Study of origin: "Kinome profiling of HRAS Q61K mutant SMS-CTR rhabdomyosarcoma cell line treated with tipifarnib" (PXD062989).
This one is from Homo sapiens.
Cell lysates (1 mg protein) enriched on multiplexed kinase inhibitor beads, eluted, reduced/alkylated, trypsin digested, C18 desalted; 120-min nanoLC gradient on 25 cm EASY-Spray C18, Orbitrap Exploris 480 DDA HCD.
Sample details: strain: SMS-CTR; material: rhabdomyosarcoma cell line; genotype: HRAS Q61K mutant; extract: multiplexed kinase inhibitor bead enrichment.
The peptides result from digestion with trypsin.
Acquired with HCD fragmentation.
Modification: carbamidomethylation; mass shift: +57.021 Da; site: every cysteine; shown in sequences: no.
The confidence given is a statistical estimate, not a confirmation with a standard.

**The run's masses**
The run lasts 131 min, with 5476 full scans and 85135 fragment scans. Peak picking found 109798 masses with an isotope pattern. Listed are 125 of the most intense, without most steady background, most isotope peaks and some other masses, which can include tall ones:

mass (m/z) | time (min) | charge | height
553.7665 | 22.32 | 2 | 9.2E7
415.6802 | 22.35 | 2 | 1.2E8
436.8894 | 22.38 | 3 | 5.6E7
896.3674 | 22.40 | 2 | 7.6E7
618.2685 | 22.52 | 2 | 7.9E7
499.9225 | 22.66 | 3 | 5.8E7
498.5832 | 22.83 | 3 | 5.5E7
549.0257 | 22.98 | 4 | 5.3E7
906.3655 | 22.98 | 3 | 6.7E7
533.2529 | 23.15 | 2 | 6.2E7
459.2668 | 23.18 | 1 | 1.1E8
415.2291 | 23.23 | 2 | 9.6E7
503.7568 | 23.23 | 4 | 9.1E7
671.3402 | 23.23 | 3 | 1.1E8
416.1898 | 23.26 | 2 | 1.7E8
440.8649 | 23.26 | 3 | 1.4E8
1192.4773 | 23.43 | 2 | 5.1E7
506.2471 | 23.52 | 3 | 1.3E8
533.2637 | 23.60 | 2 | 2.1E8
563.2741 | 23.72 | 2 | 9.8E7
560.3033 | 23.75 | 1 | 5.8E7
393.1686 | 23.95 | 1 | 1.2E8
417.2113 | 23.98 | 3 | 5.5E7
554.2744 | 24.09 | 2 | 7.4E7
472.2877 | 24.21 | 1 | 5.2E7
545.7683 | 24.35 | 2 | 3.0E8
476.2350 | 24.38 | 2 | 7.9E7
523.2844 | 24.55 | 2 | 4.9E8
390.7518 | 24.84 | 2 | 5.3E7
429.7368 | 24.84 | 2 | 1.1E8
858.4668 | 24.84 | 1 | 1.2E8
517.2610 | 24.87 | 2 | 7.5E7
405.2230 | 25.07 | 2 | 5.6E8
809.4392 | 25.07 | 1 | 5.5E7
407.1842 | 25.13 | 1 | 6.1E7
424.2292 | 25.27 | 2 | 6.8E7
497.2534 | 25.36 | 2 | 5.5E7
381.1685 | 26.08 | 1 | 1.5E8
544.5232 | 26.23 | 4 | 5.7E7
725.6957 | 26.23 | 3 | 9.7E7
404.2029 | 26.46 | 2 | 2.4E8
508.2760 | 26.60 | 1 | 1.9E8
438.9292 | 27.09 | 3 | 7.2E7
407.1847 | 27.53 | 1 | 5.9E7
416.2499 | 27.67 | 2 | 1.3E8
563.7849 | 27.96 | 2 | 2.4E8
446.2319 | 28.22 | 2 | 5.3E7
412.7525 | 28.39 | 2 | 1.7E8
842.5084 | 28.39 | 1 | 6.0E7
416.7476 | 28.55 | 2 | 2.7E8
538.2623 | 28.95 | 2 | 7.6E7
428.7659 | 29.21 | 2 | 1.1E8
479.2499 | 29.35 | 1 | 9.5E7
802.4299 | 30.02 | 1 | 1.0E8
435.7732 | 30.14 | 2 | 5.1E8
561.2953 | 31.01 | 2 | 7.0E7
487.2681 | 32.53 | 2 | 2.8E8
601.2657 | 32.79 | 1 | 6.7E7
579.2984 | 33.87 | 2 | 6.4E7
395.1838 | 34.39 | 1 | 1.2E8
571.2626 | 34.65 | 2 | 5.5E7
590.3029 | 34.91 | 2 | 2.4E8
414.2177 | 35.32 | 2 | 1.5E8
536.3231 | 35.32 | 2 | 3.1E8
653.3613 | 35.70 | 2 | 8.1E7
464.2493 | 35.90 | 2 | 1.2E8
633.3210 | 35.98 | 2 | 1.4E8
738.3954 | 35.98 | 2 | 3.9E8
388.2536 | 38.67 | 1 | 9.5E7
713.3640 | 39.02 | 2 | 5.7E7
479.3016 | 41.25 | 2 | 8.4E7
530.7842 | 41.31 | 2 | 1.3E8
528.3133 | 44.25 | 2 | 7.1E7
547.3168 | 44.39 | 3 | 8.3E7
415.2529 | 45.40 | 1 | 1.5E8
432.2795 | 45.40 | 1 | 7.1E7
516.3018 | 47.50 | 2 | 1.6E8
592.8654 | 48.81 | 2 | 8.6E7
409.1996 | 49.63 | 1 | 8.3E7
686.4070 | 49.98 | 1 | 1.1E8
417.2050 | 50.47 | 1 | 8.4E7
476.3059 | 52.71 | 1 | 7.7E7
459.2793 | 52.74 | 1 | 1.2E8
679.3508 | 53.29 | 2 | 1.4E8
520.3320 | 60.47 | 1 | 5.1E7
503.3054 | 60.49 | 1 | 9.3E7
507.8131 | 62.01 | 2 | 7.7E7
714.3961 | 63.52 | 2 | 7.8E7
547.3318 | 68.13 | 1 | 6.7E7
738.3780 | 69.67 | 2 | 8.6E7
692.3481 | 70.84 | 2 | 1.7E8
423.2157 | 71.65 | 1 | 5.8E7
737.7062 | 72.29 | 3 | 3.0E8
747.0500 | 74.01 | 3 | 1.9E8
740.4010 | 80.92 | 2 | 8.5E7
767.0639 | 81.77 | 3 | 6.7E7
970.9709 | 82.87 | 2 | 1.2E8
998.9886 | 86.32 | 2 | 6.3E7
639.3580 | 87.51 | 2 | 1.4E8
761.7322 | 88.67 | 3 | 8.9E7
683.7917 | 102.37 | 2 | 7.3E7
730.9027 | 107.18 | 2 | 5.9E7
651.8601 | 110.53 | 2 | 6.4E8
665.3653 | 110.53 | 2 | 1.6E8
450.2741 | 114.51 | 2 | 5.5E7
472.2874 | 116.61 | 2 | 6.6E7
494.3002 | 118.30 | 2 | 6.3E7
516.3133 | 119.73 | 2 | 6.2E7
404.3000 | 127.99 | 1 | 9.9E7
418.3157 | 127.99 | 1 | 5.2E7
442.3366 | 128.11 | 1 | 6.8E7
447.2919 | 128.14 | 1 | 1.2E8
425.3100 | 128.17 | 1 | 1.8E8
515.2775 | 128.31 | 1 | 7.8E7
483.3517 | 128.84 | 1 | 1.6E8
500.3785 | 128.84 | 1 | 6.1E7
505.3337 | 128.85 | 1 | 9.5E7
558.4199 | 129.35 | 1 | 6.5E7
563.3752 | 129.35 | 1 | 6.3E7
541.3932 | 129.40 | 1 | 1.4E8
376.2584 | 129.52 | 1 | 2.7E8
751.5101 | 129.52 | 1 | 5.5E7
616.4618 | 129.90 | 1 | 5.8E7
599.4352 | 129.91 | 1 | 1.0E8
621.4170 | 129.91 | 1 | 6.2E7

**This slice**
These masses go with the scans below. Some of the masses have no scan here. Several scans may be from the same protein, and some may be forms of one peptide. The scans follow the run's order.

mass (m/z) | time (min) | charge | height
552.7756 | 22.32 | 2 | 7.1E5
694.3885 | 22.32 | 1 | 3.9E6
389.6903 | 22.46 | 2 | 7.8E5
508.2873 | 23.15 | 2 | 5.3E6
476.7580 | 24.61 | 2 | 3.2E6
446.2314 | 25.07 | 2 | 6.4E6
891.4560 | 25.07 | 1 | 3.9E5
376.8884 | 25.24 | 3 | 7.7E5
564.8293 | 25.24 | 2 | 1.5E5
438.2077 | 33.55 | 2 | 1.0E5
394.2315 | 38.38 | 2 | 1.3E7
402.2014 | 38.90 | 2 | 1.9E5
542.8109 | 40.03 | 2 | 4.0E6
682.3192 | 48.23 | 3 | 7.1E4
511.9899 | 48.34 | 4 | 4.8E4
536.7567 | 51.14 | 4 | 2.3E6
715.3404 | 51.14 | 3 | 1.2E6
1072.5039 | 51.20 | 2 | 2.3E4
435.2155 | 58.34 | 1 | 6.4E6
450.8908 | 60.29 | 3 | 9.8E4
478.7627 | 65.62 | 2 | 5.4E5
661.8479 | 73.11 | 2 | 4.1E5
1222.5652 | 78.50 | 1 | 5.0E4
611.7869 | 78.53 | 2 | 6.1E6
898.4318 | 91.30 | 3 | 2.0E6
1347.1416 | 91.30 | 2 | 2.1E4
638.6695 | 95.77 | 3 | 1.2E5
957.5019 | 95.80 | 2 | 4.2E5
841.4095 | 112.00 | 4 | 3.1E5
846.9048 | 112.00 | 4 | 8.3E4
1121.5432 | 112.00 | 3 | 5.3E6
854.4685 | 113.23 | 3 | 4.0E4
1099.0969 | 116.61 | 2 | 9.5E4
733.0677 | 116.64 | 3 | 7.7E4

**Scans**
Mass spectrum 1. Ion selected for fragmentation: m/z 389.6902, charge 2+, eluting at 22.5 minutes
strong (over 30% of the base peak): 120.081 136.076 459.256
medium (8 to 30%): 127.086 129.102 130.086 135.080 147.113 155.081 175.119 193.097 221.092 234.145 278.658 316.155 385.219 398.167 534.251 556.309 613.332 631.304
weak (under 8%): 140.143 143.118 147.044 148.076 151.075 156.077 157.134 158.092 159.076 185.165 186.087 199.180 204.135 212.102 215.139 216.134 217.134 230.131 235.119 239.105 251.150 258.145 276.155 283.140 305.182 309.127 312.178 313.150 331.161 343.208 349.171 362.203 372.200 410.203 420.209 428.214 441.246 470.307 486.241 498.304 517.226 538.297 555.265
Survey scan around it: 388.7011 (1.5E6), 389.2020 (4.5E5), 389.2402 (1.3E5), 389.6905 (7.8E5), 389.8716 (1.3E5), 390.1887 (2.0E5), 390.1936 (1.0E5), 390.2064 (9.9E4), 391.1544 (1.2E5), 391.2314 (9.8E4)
Rank 1: FPNADSK
Reliability: 99%
Annotated peaks: 120.081 is immonium F | 129.102 is y1-H2O | 234.145 is y2 | 631.304 is y6 | 147.113 is y1 | 316.155 is y6^2 | 534.251 is y5 | 398.167 is int(PNAD) | 130.086 is y1-NH3 | 420.209 is y4 | 331.161 is y3-H2O | 283.140 is int(PNA) | 217.134 is a2 | 216.134 is y2-H2O | 517.226 is y5-NH3 | 349.171 is y3

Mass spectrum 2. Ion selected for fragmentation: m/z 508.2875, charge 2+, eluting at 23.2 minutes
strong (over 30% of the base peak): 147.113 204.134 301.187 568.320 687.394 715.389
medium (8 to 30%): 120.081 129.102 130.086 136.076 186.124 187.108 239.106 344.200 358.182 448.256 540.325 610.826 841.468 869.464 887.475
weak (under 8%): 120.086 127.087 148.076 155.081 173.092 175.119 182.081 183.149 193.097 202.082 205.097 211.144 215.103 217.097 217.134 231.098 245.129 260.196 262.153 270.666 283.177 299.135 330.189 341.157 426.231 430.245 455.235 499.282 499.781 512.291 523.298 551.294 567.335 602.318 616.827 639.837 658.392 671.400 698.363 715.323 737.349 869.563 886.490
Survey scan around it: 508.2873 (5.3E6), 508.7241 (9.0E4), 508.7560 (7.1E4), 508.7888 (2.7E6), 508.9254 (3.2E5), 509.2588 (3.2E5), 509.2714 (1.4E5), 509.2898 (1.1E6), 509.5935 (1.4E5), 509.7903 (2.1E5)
Rank 1: SNRPIFPGK
Reliability: 99%
Annotated peaks: 715.389 is b6 | 301.187 is y3 | 687.394 is a6 | 568.320 is b5 | 147.113 is y1 | 204.134 is y2 | 120.081 is immonium F | 129.102 is y1-H2O | 130.086 is y1-NH3 | 358.182 is b3 | 869.464 is b8 | 540.325 is a5 | 186.124 is y2-H2O | 841.468 is a8 | 187.108 is y2-NH3 | 448.256 is y4 | 155.081 is int(PG) | 283.177 is y3-H2O | 658.392 is y6 | 551.294 is b5-NH3 | 698.363 is b6-NH3 | 127.087 is int(PG-CO) | 183.149 is int(PI-CO) | 202.082 is b2 | 330.189 is a3 | 341.157 is b3-NH3 | 430.245 is y4-H2O | 499.781 is precursor-H2O^2 isotope | 245.129 is int(FP) | 455.235 is b4 | 217.134 is int(FP-CO) | 426.231 is b8-H2O^2 | 499.282 is precursor-H2O^2 | 512.291 is int(PIFPG) | 211.144 is int(PI)

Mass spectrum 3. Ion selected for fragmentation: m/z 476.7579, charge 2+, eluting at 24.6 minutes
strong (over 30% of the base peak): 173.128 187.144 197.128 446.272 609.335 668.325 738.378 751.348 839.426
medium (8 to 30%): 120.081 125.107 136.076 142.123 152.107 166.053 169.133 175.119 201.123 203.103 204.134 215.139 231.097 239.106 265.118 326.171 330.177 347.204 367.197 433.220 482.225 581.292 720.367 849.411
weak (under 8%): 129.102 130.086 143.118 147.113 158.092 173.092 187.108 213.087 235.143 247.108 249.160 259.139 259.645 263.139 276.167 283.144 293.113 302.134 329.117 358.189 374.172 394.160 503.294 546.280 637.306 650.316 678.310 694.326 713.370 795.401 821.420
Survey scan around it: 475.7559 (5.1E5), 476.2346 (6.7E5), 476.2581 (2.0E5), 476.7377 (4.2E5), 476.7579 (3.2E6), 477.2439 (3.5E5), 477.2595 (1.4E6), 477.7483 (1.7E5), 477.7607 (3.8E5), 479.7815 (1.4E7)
Rank 1: LTEYVATR
Reliability: 99%
Annotated peaks: 738.378 is y6 | 609.335 is y5 | 839.426 is y7 | 187.144 is a2 | 446.272 is y4 | 197.128 is b2-H2O | 347.204 is y3 | 136.076 is immonium Y | 175.119 is y1 | 215.139 is b2 | 231.097 is int(TE) | 203.103 is int(TE-CO) | 326.171 is b3-H2O | 720.367 is y6-H2O | 265.118 is int(EY-CO) | 330.177 is y3-NH3 | 293.113 is int(EY) | 259.139 is y2-NH3 | 276.167 is y2 | 394.160 is int(TEY) | 158.092 is y1-NH3 | 213.087 is int(TE-H2O) | 821.420 is y7-H2O | 235.143 is int(YV-CO) | 263.139 is int(YV) | 173.092 is int(AT)

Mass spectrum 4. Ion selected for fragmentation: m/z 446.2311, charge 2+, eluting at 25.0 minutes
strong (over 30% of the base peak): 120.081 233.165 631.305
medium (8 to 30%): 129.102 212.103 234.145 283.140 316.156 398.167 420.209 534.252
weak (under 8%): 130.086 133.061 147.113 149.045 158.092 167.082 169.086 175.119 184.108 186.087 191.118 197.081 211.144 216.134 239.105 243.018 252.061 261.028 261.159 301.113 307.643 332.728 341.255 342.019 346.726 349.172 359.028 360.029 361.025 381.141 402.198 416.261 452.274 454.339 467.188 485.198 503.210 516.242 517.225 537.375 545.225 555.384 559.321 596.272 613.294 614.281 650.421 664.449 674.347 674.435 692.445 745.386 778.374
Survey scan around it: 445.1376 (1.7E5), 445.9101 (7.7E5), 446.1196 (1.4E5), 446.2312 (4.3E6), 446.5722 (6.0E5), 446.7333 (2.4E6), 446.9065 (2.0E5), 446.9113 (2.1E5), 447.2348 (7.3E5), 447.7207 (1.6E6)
Against scan 1, the neutral mass is about 113.08 Da heavier. Shared peaks include that scan's y1, y2, y3, y4, y5, y6 and y6^2.
Rank 1: LFPNADSK
Reliability: 99%
Annotated peaks: 120.081 is immonium F | 631.305 is y6 | 233.165 is a2 | 398.167 is int(PNAD) | 234.145 is y2 | 212.103 is int(PN) | 534.252 is y5 | 316.156 is y6^2 | 129.102 is y1-H2O | 420.209 is y4 | 283.140 is int(PNA) | 349.172 is y3 | 261.159 is b2 | 147.113 is y1 | 485.198 is int(PNADS) | 613.294 is y6-H2O | 614.281 is y6-NH3 | 216.134 is y2-H2O | 186.087 is int(NA) | 184.108 is int(PN-CO) | 517.225 is y5-NH3 | 778.374 is y7 | 130.086 is y1-NH3 | 158.092 is int(NA-CO) | 301.113 is int(NAD) | 307.643 is y6-NH3^2 | 402.198 is y4-H2O | 516.242 is y5-H2O

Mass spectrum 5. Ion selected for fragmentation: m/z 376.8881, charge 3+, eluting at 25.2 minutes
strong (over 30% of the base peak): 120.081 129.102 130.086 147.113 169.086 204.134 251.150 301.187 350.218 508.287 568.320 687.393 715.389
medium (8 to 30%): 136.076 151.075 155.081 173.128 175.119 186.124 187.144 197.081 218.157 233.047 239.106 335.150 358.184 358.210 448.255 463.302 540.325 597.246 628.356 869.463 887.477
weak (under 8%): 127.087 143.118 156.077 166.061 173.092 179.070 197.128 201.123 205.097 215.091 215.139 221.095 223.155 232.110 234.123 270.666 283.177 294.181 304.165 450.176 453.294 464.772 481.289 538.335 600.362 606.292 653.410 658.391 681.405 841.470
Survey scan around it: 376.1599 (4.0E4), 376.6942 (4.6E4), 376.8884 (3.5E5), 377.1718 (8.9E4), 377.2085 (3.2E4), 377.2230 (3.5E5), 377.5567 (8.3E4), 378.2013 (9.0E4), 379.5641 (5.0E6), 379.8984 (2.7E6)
Relative to scan 2, this peptide measures about 113.08 Da heavier. The peaks in common include scan 2's y1, y2, y3, y4 and y6. Shifted by that mass: scan 2's b4 to 568.320 (b5 here), b5 to 681.405 (b6 here).
Rank 1: LSNRPIFPGK
Reliability: 99%
Annotated peaks: 120.081 is immonium F | 301.187 is y3 | 129.102 is y1-H2O | 508.287 is y9^2 | 147.113 is y1 | 204.134 is y2 | 130.086 is y1-NH3 | 568.320 is b5 | 358.184 is int(SNR) | 173.128 is a2 | 540.325 is a5 | 448.255 is y4 | 358.210 is int(PIF) | 186.124 is y2-H2O | 283.177 is y3-H2O | 201.123 is b2 | 681.405 is b6 | 464.772 is y8^2 | 658.391 is y6 | 481.289 is int(NRPI) | 653.410 is a6

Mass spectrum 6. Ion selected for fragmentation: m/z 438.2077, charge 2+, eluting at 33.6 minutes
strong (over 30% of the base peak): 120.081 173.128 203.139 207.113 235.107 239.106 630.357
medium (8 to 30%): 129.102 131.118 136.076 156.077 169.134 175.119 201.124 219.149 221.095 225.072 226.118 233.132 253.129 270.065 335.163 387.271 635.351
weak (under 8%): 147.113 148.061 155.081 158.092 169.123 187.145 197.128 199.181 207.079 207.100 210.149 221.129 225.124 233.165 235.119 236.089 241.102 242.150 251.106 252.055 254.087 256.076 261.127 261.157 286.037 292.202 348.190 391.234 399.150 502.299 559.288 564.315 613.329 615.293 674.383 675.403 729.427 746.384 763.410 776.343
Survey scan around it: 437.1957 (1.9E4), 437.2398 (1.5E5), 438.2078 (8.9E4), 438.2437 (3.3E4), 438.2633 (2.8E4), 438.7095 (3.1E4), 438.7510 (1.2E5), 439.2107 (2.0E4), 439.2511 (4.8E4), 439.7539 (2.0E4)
Rank 1: no reliable match

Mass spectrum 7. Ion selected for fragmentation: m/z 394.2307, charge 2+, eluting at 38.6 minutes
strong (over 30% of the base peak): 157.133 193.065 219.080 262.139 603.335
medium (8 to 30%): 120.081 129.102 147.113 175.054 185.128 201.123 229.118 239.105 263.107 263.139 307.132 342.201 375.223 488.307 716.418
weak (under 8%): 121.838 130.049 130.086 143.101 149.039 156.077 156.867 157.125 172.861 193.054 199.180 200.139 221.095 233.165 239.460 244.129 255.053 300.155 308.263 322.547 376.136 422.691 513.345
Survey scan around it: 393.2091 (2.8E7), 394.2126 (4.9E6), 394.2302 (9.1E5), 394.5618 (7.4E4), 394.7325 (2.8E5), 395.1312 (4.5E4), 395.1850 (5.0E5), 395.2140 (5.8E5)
Rank 1: ALDLIDK
Reliability: 50%
Other contenders: ALDLLDK (confidence 50%)
These differ only by I and L, which have the same mass.
Annotated peaks (best match): 157.133 is a2 | 262.139 is y2 | 603.335 is y5 | 229.118 is int(LD) | 201.123 is int(LD-CO) | 375.223 is y3 | 147.113 is y1 | 185.128 is b2 | 129.102 is y1-H2O | 716.418 is y6 | 342.201 is int(LDL) | 488.307 is y4 | 130.086 is y1-NH3 | 244.129 is y2-H2O | 300.155 is b3

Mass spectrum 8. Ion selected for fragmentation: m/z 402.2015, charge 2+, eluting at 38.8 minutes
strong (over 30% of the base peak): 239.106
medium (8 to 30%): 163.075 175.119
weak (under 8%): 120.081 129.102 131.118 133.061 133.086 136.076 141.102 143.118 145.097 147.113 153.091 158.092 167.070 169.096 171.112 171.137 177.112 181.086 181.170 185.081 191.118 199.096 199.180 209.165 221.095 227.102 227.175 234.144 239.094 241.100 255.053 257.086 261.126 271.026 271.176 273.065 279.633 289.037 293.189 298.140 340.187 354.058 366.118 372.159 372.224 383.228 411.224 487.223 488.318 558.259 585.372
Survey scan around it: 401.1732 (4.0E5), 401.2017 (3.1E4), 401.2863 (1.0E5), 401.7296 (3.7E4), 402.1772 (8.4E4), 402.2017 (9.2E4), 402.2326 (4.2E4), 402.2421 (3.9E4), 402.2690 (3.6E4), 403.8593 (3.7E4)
Rank 1: APEIM[Oxidation]LN
Reliability: 75%
Annotated peaks: 133.061 is y1 | 411.224 is b4 | 298.140 is b3 | 141.102 is a2 | 558.259 is b5 | 383.228 is a4 | 169.096 is b2

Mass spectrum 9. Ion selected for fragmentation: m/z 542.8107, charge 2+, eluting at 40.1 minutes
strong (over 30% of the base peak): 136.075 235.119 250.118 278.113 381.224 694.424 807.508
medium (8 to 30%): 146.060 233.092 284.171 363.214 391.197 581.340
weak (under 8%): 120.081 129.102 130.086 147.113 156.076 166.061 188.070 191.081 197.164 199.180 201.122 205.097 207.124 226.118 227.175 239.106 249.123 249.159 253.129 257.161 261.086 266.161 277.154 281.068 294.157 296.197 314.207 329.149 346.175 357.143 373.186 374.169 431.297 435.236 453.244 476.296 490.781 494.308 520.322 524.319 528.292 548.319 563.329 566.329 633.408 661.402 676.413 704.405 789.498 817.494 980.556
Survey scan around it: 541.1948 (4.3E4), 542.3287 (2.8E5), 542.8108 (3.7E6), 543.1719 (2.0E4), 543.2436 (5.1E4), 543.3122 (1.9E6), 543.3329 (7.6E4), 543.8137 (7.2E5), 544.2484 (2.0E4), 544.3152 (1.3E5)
Rank 1: NYLLSLPHK
Reliability: 99%
Annotated peaks: 250.118 is a2 | 381.224 is y3 | 694.424 is y6 | 136.075 is immonium Y | 807.508 is y7 | 278.113 is b2 | 235.119 is int(PH) | 391.197 is b3 | 581.340 is y5 | 284.171 is y2 | 363.214 is y3-H2O | 494.308 is y4 | 249.159 is int(YL-CO) | 207.124 is int(PH-CO) | 266.161 is y2-H2O | 676.413 is y6-H2O | 261.086 is b2-NH3 | 296.197 is int(LLS-H2O) | 373.186 is b3-H2O | 147.113 is y1 | 129.102 is y1-H2O | 374.169 is b3-NH3 | 789.498 is y7-H2O | 199.180 is int(LL-CO) | 227.175 is int(LL) | 277.154 is int(YL) | 435.236 is int(SLPH) | 130.086 is y1-NH3 | 314.207 is int(LLS) | 563.329 is y5-H2O | 201.122 is int(LS) | 476.296 is y4-H2O

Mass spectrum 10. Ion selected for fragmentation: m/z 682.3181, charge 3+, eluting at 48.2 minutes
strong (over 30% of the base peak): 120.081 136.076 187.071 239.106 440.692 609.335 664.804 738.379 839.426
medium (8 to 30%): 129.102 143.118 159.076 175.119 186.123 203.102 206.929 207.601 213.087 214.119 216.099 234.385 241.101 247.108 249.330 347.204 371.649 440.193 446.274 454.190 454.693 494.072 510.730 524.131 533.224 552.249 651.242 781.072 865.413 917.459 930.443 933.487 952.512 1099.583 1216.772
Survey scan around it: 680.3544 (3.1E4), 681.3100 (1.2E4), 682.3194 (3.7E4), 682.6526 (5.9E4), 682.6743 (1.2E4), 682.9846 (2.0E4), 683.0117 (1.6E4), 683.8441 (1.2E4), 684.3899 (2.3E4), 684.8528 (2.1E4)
Against scan 3, this peptide measures about 1092.43 Da heavier. Shared peaks include that scan's y1, y3, y4, y5, y6 and y7.
Rank 1: ADPDHDHTGFLTEYVATR
Reliability: 99%
Annotated peaks: 839.426 is y7 | 609.335 is y5 | 738.379 is y6 | 120.081 is immonium F | 136.076 is immonium Y | 187.071 is b2 | 347.204 is y3 | 175.119 is y1 | 446.274 is y4 | 159.076 is a2 | 1099.583 is y9 | 213.087 is int(DP) | 651.242 is b6 | 952.512 is y8

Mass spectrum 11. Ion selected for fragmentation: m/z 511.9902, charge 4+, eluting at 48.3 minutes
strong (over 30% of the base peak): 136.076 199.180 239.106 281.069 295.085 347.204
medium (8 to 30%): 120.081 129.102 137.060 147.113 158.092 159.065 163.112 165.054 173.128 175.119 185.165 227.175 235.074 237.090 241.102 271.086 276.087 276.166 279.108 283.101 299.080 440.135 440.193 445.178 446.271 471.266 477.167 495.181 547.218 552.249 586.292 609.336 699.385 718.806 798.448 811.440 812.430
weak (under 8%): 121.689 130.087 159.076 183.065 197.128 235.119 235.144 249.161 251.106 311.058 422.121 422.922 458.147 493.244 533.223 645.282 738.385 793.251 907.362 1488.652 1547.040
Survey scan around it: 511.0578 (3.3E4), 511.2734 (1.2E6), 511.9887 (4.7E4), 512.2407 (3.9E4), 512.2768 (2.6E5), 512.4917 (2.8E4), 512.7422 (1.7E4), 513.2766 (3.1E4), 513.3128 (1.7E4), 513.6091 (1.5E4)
The same neutral mass as scan 10, in a different charge state and at about the same time. Recurring here: scan 10's y1, y3, y4, y5 and y6.
Rank 1: ADPDHDHTGFLTEYVATR
Reliability: 90%
Annotated peaks: 136.076 is immonium Y | 347.204 is y3 | 446.271 is y4 | 120.081 is immonium F | 175.119 is y1 | 609.336 is y5 | 547.218 is b10^2 | 158.092 is y1-NH3 | 276.166 is y2 | 718.806 is b13^2 | 445.178 is b8^2 | 738.385 is y6 | 645.282 is b12-H2O^2 | 159.076 is a2

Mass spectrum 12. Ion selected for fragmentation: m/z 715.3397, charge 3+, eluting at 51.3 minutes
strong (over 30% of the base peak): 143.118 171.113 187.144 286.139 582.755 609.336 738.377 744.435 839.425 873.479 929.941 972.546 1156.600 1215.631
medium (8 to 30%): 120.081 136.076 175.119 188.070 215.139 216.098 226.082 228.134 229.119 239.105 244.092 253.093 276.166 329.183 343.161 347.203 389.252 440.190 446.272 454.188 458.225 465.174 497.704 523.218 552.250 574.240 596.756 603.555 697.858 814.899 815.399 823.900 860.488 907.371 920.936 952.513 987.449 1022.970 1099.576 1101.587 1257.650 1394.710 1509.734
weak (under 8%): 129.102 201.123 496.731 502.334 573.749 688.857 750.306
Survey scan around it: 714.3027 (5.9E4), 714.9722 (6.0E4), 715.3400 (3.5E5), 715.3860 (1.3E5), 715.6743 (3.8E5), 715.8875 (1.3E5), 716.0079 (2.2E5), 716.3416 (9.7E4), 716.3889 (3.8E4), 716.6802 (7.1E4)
Compared with scan 10, this peptide measures about 99.06 Da heavier. Shared peaks include that scan's y1, y3, y4, y5, y6, y7, y8 and y9. Moved by the same mass: scan 10's b2 to 286.139 (b3 here), b6 to 750.306 (b7 here).
Rank 1: VADPDHDHTGFLTEYVATR
Reliability: 99%
Annotated peaks: 187.144 is int(LT-CO) | 839.425 is y7 | 143.118 is a2 | 609.336 is y5 | 738.377 is y6 | 929.941 is y16^2 | 171.113 is b2 | 1156.600 is y10 | 286.139 is b3 | 175.119 is y1 | 446.272 is y4 | 952.513 is y8 | 347.203 is y3 | 215.139 is int(LT) | 120.081 is immonium F | 465.174 is int(DPDH) | 1257.650 is y11 | 276.166 is y2 | 136.076 is immonium Y | 920.936 is y16-H2O^2 | 596.756 is b11^2 | 823.900 is y14^2 | 987.449 is y17^2 | 523.218 is b10^2 | 1099.576 is y9 | 253.093 is int(DH) | 1394.710 is y12 | 815.399 is y14-H2O^2 isotope | 1509.734 is y13 | 697.858 is y12^2 | 814.899 is y14-H2O^2 | 1022.970 is y18^2 | 750.306 is b7 | 688.857 is y12-H2O^2

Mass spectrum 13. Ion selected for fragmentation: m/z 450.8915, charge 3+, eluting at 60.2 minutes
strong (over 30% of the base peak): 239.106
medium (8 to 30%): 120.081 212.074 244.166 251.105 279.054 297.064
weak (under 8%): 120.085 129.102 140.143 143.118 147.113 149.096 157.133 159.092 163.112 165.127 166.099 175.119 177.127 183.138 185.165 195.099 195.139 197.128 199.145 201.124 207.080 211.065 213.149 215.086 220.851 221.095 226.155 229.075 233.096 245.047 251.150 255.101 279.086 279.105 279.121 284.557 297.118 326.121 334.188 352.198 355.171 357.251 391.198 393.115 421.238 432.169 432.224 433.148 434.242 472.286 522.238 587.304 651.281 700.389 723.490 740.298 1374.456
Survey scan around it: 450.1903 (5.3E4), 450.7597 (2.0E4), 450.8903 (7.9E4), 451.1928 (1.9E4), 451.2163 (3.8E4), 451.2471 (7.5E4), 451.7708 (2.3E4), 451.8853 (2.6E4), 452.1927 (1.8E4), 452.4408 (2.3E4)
Rank 1: KFDMELDDLPK
Reliability: 98%
Annotated peaks: 120.081 is immonium F | 244.166 is y2 | 129.102 is y1-H2O | 147.113 is y1 | 587.304 is y5 | 700.389 is y6 | 522.238 is b4 | 226.155 is y2-H2O | 651.281 is b5 | 357.251 is y3 | 391.198 is b3

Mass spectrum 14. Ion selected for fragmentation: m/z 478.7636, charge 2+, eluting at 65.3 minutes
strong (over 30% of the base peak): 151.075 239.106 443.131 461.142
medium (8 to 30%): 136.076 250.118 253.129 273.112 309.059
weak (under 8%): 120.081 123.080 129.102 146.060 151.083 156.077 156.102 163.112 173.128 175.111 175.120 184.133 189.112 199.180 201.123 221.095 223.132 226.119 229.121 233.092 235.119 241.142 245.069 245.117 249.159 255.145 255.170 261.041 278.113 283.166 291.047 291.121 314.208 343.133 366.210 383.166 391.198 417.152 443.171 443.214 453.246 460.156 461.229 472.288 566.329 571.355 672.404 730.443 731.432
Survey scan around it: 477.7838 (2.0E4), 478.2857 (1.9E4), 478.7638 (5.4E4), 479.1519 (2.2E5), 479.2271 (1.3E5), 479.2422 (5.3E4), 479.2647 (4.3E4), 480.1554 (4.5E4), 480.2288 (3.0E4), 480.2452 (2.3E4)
Against scan 9, this peptide measures about 128.09 Da lighter. Recurring here: scan 9's b2 and b3. Moved by the same mass: scan 9's y2 to 156.077 (y1 here), y3 to 253.129 (y2 here), y4 to 366.210 (y3 here), y5 to 453.246 (y4 here), y6 to 566.329 (y5 here).
Rank 1: NYLLSLPH
Reliability: 80%
Annotated peaks: 253.129 is y2 | 250.118 is a2 | 136.076 is immonium Y | 235.119 is y2-H2O | 156.077 is y1 | 391.198 is b3 | 278.113 is b2 | 566.329 is y5 | 453.246 is y4 | 366.210 is y3

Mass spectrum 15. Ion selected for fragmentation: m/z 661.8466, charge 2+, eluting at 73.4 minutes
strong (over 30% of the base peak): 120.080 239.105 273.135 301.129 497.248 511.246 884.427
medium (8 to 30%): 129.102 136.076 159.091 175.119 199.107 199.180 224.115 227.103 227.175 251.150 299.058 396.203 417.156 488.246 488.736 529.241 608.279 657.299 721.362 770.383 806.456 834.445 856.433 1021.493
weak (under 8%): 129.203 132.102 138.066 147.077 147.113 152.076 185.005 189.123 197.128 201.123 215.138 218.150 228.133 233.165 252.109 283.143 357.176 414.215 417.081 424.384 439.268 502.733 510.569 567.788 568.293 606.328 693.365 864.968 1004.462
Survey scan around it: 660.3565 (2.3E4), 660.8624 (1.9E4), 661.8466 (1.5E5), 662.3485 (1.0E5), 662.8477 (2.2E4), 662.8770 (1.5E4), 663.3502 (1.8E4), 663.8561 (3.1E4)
Rank 1: HYLDQLNHILG
Reliability: 99%
Annotated peaks: 884.427 is b7 | 511.246 is b8^2 | 273.135 is a2 | 301.129 is b2 | 770.383 is b6 | 199.180 is int(IL-CO) | 657.299 is b5 | 136.076 is immonium Y | 529.241 is b4 | 1021.493 is b8 | 251.150 is int(HI) | 856.433 is a7 | 396.203 is b3-H2O | 227.175 is int(IL) | 224.115 is int(NH-CO) | 502.733 is b8-NH3^2 | 414.215 is b3 | 568.293 is b9^2 isotope | 439.268 is y4 | 189.123 is y2 | 228.133 is int(LN) | 357.176 is int(LDQ) | 252.109 is int(NH) | 1004.462 is b8-NH3 | 567.788 is b9^2

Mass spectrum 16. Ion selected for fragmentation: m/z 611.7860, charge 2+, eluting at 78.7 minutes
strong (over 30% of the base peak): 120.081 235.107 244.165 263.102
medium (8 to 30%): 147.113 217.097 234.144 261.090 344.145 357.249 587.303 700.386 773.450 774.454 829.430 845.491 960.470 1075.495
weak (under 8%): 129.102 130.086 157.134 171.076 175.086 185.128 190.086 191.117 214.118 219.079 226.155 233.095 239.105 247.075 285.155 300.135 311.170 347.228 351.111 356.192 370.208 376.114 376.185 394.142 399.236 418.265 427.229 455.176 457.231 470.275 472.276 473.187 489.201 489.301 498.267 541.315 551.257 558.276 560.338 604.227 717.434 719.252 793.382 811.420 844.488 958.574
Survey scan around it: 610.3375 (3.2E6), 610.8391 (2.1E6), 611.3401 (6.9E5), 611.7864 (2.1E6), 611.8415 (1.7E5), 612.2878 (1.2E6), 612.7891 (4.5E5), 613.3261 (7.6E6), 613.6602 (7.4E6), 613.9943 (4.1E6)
Against scan 13, the neutral mass is about 128.10 Da lighter. Recurring here: scan 13's y1, y2, y3, y5 and y6. Moved by the same mass: scan 13's b3 to 263.102 (b2 here), b4 to 394.142 (b3 here).
Rank 1: FDMELDDLPK
Reliability: 99%
Annotated peaks: 120.081 is immonium F | 235.107 is a2 | 263.102 is b2 | 244.165 is y2 | 700.386 is y6 | 829.430 is y7 | 960.470 is y8 | 1075.495 is y9 | 587.303 is y5 | 344.145 is int(LDD) | 357.249 is y3 | 261.090 is int(ME) | 147.113 is y1 | 129.102 is y1-H2O | 473.187 is int(ELDD) | 472.276 is y4 | 226.155 is y2-H2O | 219.079 is int(DM-CO) | 233.095 is int(ME-CO) | 376.114 is int(DME) | 489.201 is int(DMEL) | 247.075 is int(DM) | 811.420 is y7-H2O | 130.086 is y1-NH3 | 394.142 is b3 | 457.231 is int(LDDL)
Likely also present: DFLAGGVAAAISK (2+, m/z 610.34): 234.144 is y2 | 347.228 is y3 | 376.185 is b3 | 418.265 is y4 | 489.301 is y5 | 560.338 is y6 | 773.450 is y9 | 844.488 is y10

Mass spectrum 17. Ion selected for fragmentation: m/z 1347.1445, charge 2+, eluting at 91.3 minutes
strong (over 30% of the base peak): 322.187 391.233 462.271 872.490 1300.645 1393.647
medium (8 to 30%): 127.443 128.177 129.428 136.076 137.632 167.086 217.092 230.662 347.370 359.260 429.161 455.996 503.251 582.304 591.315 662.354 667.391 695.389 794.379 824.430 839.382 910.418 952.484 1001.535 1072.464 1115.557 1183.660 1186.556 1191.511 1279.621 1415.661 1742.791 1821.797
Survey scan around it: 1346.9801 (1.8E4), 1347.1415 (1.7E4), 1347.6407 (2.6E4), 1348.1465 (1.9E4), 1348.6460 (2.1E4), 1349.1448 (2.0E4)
Rank 1: LAHPYLEQYYDPSDEPIAEAPFK
Reliability: 99%
Annotated peaks: 322.187 is b3 | 1300.645 is y12 | 391.233 is y3 | 1393.647 is b11 | 462.271 is y4 | 872.490 is y8 | 591.315 is y5 | 1001.535 is y9 | 1115.557 is b9 | 695.389 is b6 | 1415.661 is y13 | 952.484 is b8 | 1821.797 is b15 | 824.430 is b7 | 429.161 is int(PSDE) | 503.251 is int(PYLE) | 662.354 is y6 | 582.304 is b5 | 1186.556 is y20^2 | 667.391 is a6 | 794.379 is int(PYLEQY) | 136.076 is immonium Y

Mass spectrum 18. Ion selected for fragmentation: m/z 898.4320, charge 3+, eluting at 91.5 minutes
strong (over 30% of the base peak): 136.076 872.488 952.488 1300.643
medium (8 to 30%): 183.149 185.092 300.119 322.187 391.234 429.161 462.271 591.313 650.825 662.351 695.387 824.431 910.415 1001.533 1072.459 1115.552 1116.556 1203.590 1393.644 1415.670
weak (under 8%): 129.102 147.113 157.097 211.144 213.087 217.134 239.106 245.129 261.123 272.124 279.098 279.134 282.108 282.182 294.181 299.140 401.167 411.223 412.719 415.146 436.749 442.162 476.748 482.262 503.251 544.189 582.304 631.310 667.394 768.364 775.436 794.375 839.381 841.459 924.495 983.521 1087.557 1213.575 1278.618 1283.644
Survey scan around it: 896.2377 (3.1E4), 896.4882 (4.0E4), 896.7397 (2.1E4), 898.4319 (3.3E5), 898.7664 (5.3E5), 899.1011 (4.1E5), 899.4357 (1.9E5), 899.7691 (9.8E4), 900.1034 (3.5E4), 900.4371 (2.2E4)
Same neutral mass as scan 17, at another charge and at about the same time. The peaks in common include that scan's y3, y4, y5, y6, y8, y9, y12 and y13.
Rank 1: LAHPYLEQYYDPSDEPIAEAPFK
Reliability: 99%
Annotated peaks: 136.076 is immonium Y | 872.488 is y8 | 952.488 is b8 | 1300.643 is y12 | 391.234 is y3 | 1116.556 is y10 | 1115.552 is b9 | 1393.644 is b11 | 462.271 is y4 | 650.825 is y12^2 | 824.431 is b7 | 429.161 is int(PSDE) | 662.351 is y6 | 322.187 is b3 | 300.119 is int(DPS) | 1203.590 is y11 | 695.387 is b6 | 1415.670 is y13 | 185.092 is int(PS) | 1001.533 is y9 | 591.313 is y5 | 183.149 is int(PI-CO) | 442.162 is int(YYD) | 482.262 is int(PIAEA) | 282.108 is int(DPS-H2O) | 1278.618 is b10 | 582.304 is b5 | 476.748 is b8^2 | 775.436 is y7 | 436.749 is y8^2 | 157.097 is int(PS-CO) | 631.310 is int(PYLEQ) | 147.113 is y1 | 412.719 is b7^2 | 279.098 is int(YD) | 794.375 is int(PYLEQY) | 1087.557 is a9 | 411.223 is int(EPIA) | 294.181 is y2 | 415.146 is int(DPSD) | 503.251 is int(PYLE) | 211.144 is int(PI) | 217.134 is int(PF-CO) | 282.182 is int(PIA) | 667.394 is a6 | 924.495 is a8 | 129.102 is y1-H2O | 245.129 is int(PF) | 261.123 is int(PY) | 272.124 is int(AEA) | 213.087 is int(DP) | 983.521 is y9-H2O

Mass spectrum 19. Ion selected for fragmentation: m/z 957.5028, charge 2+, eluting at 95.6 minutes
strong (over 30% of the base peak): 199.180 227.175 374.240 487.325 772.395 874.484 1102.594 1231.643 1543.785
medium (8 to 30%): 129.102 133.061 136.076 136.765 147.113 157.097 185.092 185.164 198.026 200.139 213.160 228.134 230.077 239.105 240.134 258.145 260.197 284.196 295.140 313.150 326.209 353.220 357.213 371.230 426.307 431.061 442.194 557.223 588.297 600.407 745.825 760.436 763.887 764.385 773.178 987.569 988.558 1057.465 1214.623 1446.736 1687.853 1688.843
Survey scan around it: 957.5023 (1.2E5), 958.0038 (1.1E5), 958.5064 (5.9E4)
Rank 1: ILGSPSQEDLNCIINLK
Reliability: 99%
Annotated peaks: 199.180 is a2 | 772.395 is y13^2 | 374.240 is y3 | 227.175 is b2 | 487.325 is y4 | 1102.594 is y9 | 1543.785 is y13 | 874.484 is y7 | 1231.643 is y10 | 987.569 is y8 | 284.196 is b3 | 260.197 is y2 | 1446.736 is y12 | 147.113 is y1 | 295.140 is int(PSQ-H2O) | 313.150 is int(PSQ) | 600.407 is y5 | 557.223 is int(PSQED) | 157.097 is int(SP-CO) | 1688.843 is y15 isotope | 129.102 is y1-H2O | 442.194 is int(PSQE) | 200.139 is int(LN-CO) | 371.230 is b4 | 764.385 is y13-NH3^2 isotope | 228.134 is int(LN) | 1214.623 is y10-NH3 | 763.887 is y13-NH3^2 | 240.134 is int(LGS-H2O) | 760.436 is y6 | 1687.853 is y15 | 185.092 is int(SP) | 357.213 is y3-NH3 | 353.220 is b4-H2O | 258.145 is int(LGS)

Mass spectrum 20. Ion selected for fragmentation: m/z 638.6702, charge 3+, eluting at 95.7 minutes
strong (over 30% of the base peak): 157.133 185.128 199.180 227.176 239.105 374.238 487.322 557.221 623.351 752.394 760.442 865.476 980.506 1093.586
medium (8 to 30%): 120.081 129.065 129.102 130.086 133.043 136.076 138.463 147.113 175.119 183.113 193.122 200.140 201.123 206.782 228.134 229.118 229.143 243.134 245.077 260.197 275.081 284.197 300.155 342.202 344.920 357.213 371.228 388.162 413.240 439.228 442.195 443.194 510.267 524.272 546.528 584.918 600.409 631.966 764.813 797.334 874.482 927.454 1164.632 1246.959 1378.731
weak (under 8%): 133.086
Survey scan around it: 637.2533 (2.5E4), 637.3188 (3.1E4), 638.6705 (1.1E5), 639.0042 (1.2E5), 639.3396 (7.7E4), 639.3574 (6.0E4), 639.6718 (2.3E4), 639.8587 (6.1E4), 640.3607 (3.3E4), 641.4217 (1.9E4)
The same neutral mass as scan 19, at another charge and at about the same time. The peaks in common include that scan's b4, y1, y2, y3, y4, y5, y6 and y7.
Rank 1: ILGSPSQEDLNCIINLK
Reliability: 99%
Annotated peaks: 199.180 is a2 | 374.238 is y3 | 487.322 is y4 | 760.442 is y6 | 557.221 is int(PSQED) | 227.176 is b2 | 874.482 is y7 | 600.409 is y5 | 129.102 is y1-H2O | 147.113 is y1 | 260.197 is y2 | 357.213 is y3-NH3 | 927.454 is b9 | 442.195 is int(PSQE) | 133.043 is immonium C(cam) | 371.228 is b4 | 284.197 is b3 | 130.086 is y1-NH3

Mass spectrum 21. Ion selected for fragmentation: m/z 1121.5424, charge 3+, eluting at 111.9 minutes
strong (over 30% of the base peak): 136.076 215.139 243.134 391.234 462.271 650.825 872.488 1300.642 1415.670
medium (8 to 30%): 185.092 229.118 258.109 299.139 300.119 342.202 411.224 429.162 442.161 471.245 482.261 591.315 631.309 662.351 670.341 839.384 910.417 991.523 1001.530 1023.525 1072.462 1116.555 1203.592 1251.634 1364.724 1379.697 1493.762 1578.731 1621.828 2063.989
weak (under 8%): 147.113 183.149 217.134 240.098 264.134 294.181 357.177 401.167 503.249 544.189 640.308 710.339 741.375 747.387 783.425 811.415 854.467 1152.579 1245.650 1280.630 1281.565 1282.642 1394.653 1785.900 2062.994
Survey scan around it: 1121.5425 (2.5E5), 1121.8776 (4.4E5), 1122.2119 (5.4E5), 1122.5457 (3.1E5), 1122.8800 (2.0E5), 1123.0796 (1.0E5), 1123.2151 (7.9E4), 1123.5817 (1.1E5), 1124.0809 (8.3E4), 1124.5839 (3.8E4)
Against scan 17, this peptide measures about 669.33 Da heavier. Recurring here: that scan's y3, y4, y5, y6, y8, y9, y12 and y13. Shifted by that mass: that scan's b3 to 991.523 (b9 here), b5 to 1251.634 (b11 here), b6 to 1364.724 (b12 here), b7 to 1493.762 (b13 here), b8 to 1621.828 (b14 here).
Rank 1: IEVEQALAHPYLEQYYDPSDEPIAEAPFK
Reliability: 99%
Annotated peaks: 1300.642 is y12 | 243.134 is b2 | 872.488 is y8 | 136.076 is immonium Y | 391.234 is y3 | 462.271 is y4 | 215.139 is a2 | 1415.670 is y13 | 650.825 is y12^2 | 662.351 is y6 | 991.523 is b9 | 429.162 is int(PSDE) | 1493.762 is b13 | 1001.530 is y9 | 1203.592 is y11 | 342.202 is b3 | 1578.731 is y14 | 300.119 is int(DPS) | 1116.555 is y10 | 1621.828 is b14 | 591.315 is y5 | 1251.634 is b11 | 185.092 is int(PS) | 411.224 is int(EPIA) | 670.341 is b6 | 258.109 is int(EQ) | 1364.724 is b12 | 2063.989 is b17 isotope | 631.309 is int(PYLEQ) | 442.161 is int(YYD) | 229.118 is int(EV) | 482.261 is int(PIAEA) | 471.245 is b4 | 240.098 is int(EQ-H2O) | 854.467 is b8 | 747.387 is b13^2 | 783.425 is b7 | 503.249 is int(PYLE) | 294.181 is y2 | 2062.994 is b17 | 357.177 is int(VEQ) | 147.113 is y1 | 1282.642 is y12-H2O | 811.415 is b14^2

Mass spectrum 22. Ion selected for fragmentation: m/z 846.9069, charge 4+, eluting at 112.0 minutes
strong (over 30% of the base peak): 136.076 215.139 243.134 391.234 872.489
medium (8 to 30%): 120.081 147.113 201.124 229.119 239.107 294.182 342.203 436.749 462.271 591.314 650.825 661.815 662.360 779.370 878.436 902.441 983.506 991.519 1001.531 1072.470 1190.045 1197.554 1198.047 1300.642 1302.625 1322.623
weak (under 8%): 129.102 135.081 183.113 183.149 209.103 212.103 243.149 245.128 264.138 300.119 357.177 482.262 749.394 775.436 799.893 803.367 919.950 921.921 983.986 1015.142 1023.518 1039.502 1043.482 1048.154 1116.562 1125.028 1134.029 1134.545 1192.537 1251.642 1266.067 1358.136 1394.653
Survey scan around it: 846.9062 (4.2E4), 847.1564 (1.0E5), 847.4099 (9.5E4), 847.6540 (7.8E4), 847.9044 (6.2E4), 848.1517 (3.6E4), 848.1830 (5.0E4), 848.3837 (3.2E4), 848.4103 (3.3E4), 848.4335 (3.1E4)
Relative to scan 21, the neutral mass is about 21.99 Da heavier. Recurring here: scan 21's y3, y4, y5, y8, y9, y10, y12 and y12^2.
Rank 1: IEVEQALAHPYLEQYYDPSDEPIAEAPFK with a sodium ion in place of a proton (+21.982 Da) (unlocalised)
Reliability: 90%
Annotated peaks: 243.134 is b2 | 215.139 is a2 | 391.234 is y3 | 872.489 is y8 | 136.076 is immonium Y | 462.271 is y4 | 1198.047 is y20^2 isotope | 1300.642 is y12 | 201.124 is int(EV-CO) | 229.119 is int(EV) | 1197.554 is y20^2 | 294.182 is y2 | 591.314 is y5 | 147.113 is y1 | 342.203 is b3 | 991.519 is b9 | 120.081 is immonium F | 436.749 is y8^2 | 650.825 is y12^2 | 1001.531 is y9 | 775.436 is y7 | 1048.154 is y27^3 | 129.102 is y1-H2O | 357.177 is int(VEQ) | 1116.562 is y10 | 300.119 is int(DPS) | 1251.642 is b11 | 1192.537 is b20^2 | 1266.067 is y21^2 | 1015.142 is y26^3 | 1358.136 is y23^2 | 245.128 is int(PF) | 482.262 is int(PIAEA) | 209.103 is int(AH)

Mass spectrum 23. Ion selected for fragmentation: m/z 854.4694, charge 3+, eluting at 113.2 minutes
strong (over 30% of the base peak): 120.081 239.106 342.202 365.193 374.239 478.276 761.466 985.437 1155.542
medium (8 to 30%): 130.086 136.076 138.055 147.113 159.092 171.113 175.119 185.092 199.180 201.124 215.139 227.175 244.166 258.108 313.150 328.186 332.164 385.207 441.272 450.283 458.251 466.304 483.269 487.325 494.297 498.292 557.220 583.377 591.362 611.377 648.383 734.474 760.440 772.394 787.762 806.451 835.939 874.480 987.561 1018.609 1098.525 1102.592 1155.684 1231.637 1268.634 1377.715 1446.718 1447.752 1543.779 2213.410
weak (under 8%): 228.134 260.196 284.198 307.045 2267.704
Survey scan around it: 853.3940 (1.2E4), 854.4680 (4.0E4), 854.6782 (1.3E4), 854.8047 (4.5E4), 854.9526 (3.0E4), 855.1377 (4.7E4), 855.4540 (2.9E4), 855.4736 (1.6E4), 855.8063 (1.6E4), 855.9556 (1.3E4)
Against scan 19, this peptide measures about 647.40 Da heavier. Shared peaks include scan 19's y6, y7, y8, y9, y10, y12, y13 and y13^2. Moved by the same mass: that scan's b4 to 1018.609 (b10 here).
Rank 1: LNHILGILGSPSQEDLNCIINLK
Reliability: 90%
Annotated peaks: 761.466 is b7 | 365.193 is b3 | 374.239 is y3 | 478.276 is b4 | 648.383 is b6 | 1018.609 is b10 | 487.325 is y4 | 874.480 is y7 | 1231.637 is y10 | 1102.592 is y9 | 147.113 is y1 | 772.394 is y13^2 | 987.561 is y8 | 130.086 is y1-NH3 | 557.220 is int(PSQED) | 591.362 is b5 | 760.440 is y6 | 1446.718 is y12 | 1543.779 is y13 | 450.283 is a4 | 244.166 is y4^2 | 835.939 is b16-NH3^2 | 313.150 is int(PSQ) | 583.377 is y5-NH3 | 284.198 is int(ILG) | 260.196 is y2 | 228.134 is b2

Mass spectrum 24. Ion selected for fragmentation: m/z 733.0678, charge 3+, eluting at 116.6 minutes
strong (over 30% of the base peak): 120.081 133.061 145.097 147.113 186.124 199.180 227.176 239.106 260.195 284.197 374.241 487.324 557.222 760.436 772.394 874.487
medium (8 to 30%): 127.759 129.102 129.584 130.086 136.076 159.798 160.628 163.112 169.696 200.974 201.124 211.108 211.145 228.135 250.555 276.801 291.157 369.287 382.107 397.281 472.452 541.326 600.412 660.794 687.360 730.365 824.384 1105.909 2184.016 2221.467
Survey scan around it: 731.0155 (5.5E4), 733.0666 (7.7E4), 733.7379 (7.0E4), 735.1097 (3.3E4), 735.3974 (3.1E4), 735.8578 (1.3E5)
Against scan 19, the neutral mass is about 283.19 Da heavier. Shared peaks include that scan's y1, y2, y3, y4, y5, y6, y7 and y13^2.
Rank 1: ILGILGSPSQEDLNCIINLK
Reliability: 99%
Annotated peaks: 199.180 is a2 | 284.197 is b3 | 227.176 is b2 | 874.487 is y7 | 374.241 is y3 | 147.113 is y1 | 260.195 is y2 | 487.324 is y4 | 772.394 is y13^2 | 557.222 is int(PSQED) | 760.436 is y6 | 369.287 is a4 | 130.086 is y1-NH3 | 600.412 is y5 | 129.102 is y1-H2O | 397.281 is b4

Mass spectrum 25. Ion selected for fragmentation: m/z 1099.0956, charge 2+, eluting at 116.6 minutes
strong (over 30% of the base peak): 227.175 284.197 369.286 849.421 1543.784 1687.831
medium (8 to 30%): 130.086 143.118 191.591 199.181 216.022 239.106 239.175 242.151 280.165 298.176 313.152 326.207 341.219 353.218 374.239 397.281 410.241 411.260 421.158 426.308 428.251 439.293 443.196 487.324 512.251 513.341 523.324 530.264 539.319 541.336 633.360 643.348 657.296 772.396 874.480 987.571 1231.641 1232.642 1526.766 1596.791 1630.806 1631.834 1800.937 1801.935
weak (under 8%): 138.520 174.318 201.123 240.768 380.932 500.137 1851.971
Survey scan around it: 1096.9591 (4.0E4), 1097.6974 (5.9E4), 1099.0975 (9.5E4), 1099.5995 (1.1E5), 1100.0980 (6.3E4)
The same neutral mass as scan 24, at another charge and at about the same time. Recurring here: that scan's b2, b3, b4, y3, y4, y7 and y13^2.
Rank 1: ILGILGSPSQEDLNCIINLK
Reliability: 99%
Annotated peaks: 284.197 is b3 | 369.286 is a4 | 1543.784 is y13 | 1687.831 is y15 | 227.175 is b2 | 397.281 is b4 | 1801.935 is y16 isotope | 199.181 is a2 | 487.324 is y4 | 374.239 is y3 | 772.396 is y13^2 | 1800.937 is y16 | 874.480 is y7 | 1526.766 is y13-NH3 | 130.086 is y1-NH3 | 1232.642 is y10 isotope | 1231.641 is y10 | 987.571 is y8 | 1630.806 is y14 | 341.219 is int(IIN) | 313.152 is int(PSQ)

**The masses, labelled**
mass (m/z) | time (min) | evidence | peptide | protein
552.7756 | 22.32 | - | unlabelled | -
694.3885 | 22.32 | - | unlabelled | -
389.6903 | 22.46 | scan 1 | FPNADSK | MAPK1
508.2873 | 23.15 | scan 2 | SNRPIFPGK | MAPK1 (or a close relative)
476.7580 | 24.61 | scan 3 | LTEYVATR | MAPK1 (or a close relative)
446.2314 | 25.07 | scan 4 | LFPNADSK | MAPK1
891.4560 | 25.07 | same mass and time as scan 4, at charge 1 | LFPNADSK | MAPK1
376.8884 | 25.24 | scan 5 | LSNRPIFPGK | MAPK1 (or a close relative)
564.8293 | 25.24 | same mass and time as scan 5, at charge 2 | LSNRPIFPGK | MAPK1 (or a close relative)
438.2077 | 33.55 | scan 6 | unlabelled | -
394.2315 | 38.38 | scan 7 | ALDLIDK (I or L uncertain) | MAPK1 (or a close relative)
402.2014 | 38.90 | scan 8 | APEIM[Oxidation]LN (uncertain) | MAPK1 (or a close relative), if the peptide is right
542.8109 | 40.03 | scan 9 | NYLLSLPHK | MAPK1
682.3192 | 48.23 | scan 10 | ADPDHDHTGFLTEYVATR | MAPK1
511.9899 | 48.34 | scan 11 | ADPDHDHTGFLTEYVATR | MAPK1
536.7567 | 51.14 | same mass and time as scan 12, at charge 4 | VADPDHDHTGFLTEYVATR | MAPK1
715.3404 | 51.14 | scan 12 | VADPDHDHTGFLTEYVATR | MAPK1
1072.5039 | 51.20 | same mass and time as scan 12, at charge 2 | VADPDHDHTGFLTEYVATR | MAPK1
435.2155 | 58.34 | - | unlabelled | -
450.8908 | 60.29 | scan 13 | KFDMELDDLPK | MAPK1
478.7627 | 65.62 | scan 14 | NYLLSLPH (uncertain) | MAPK1, if the peptide is right
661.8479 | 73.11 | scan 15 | HYLDQLNHILG | MAPK1 (or a close relative)
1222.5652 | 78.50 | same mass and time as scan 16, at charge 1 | FDMELDDLPK | MAPK1
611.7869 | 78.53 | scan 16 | FDMELDDLPK | MAPK1
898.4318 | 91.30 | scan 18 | LAHPYLEQYYDPSDEPIAEAPFK | MAPK1
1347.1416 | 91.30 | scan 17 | LAHPYLEQYYDPSDEPIAEAPFK | MAPK1
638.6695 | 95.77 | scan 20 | ILGSPSQEDLNCIINLK | MAPK1
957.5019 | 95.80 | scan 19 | ILGSPSQEDLNCIINLK | MAPK1
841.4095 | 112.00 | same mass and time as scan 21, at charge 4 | IEVEQALAHPYLEQYYDPSDEPIAEAPFK | MAPK1
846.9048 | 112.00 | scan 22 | IEVEQALAHPYLEQYYDPSDEPIAEAPFK plus a sodium ion in place of a proton (+21.982 Da), site not determined | MAPK1
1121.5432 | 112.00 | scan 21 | IEVEQALAHPYLEQYYDPSDEPIAEAPFK | MAPK1
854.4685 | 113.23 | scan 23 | LNHILGILGSPSQEDLNCIINLK | MAPK1
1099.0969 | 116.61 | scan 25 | ILGILGSPSQEDLNCIINLK | MAPK1
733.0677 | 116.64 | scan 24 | ILGILGSPSQEDLNCIINLK | MAPK1

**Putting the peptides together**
- Scans 1, 2, 3, 4, 5, 7, 9, 10, 11, 12, 13, 15, 16, 17, 18, 19, 20, 21, 22, 23, 24 and 25: 17 peptides of Mitogen-activated protein kinase 1 (MAPK1, P28482). These scans cover residues 173-191, 222-259, 262-270, 278-292 and 302-340 of its 360 residues. 5 of the peptides could also come from a close relative. Scans 8 and 14 may belong here too.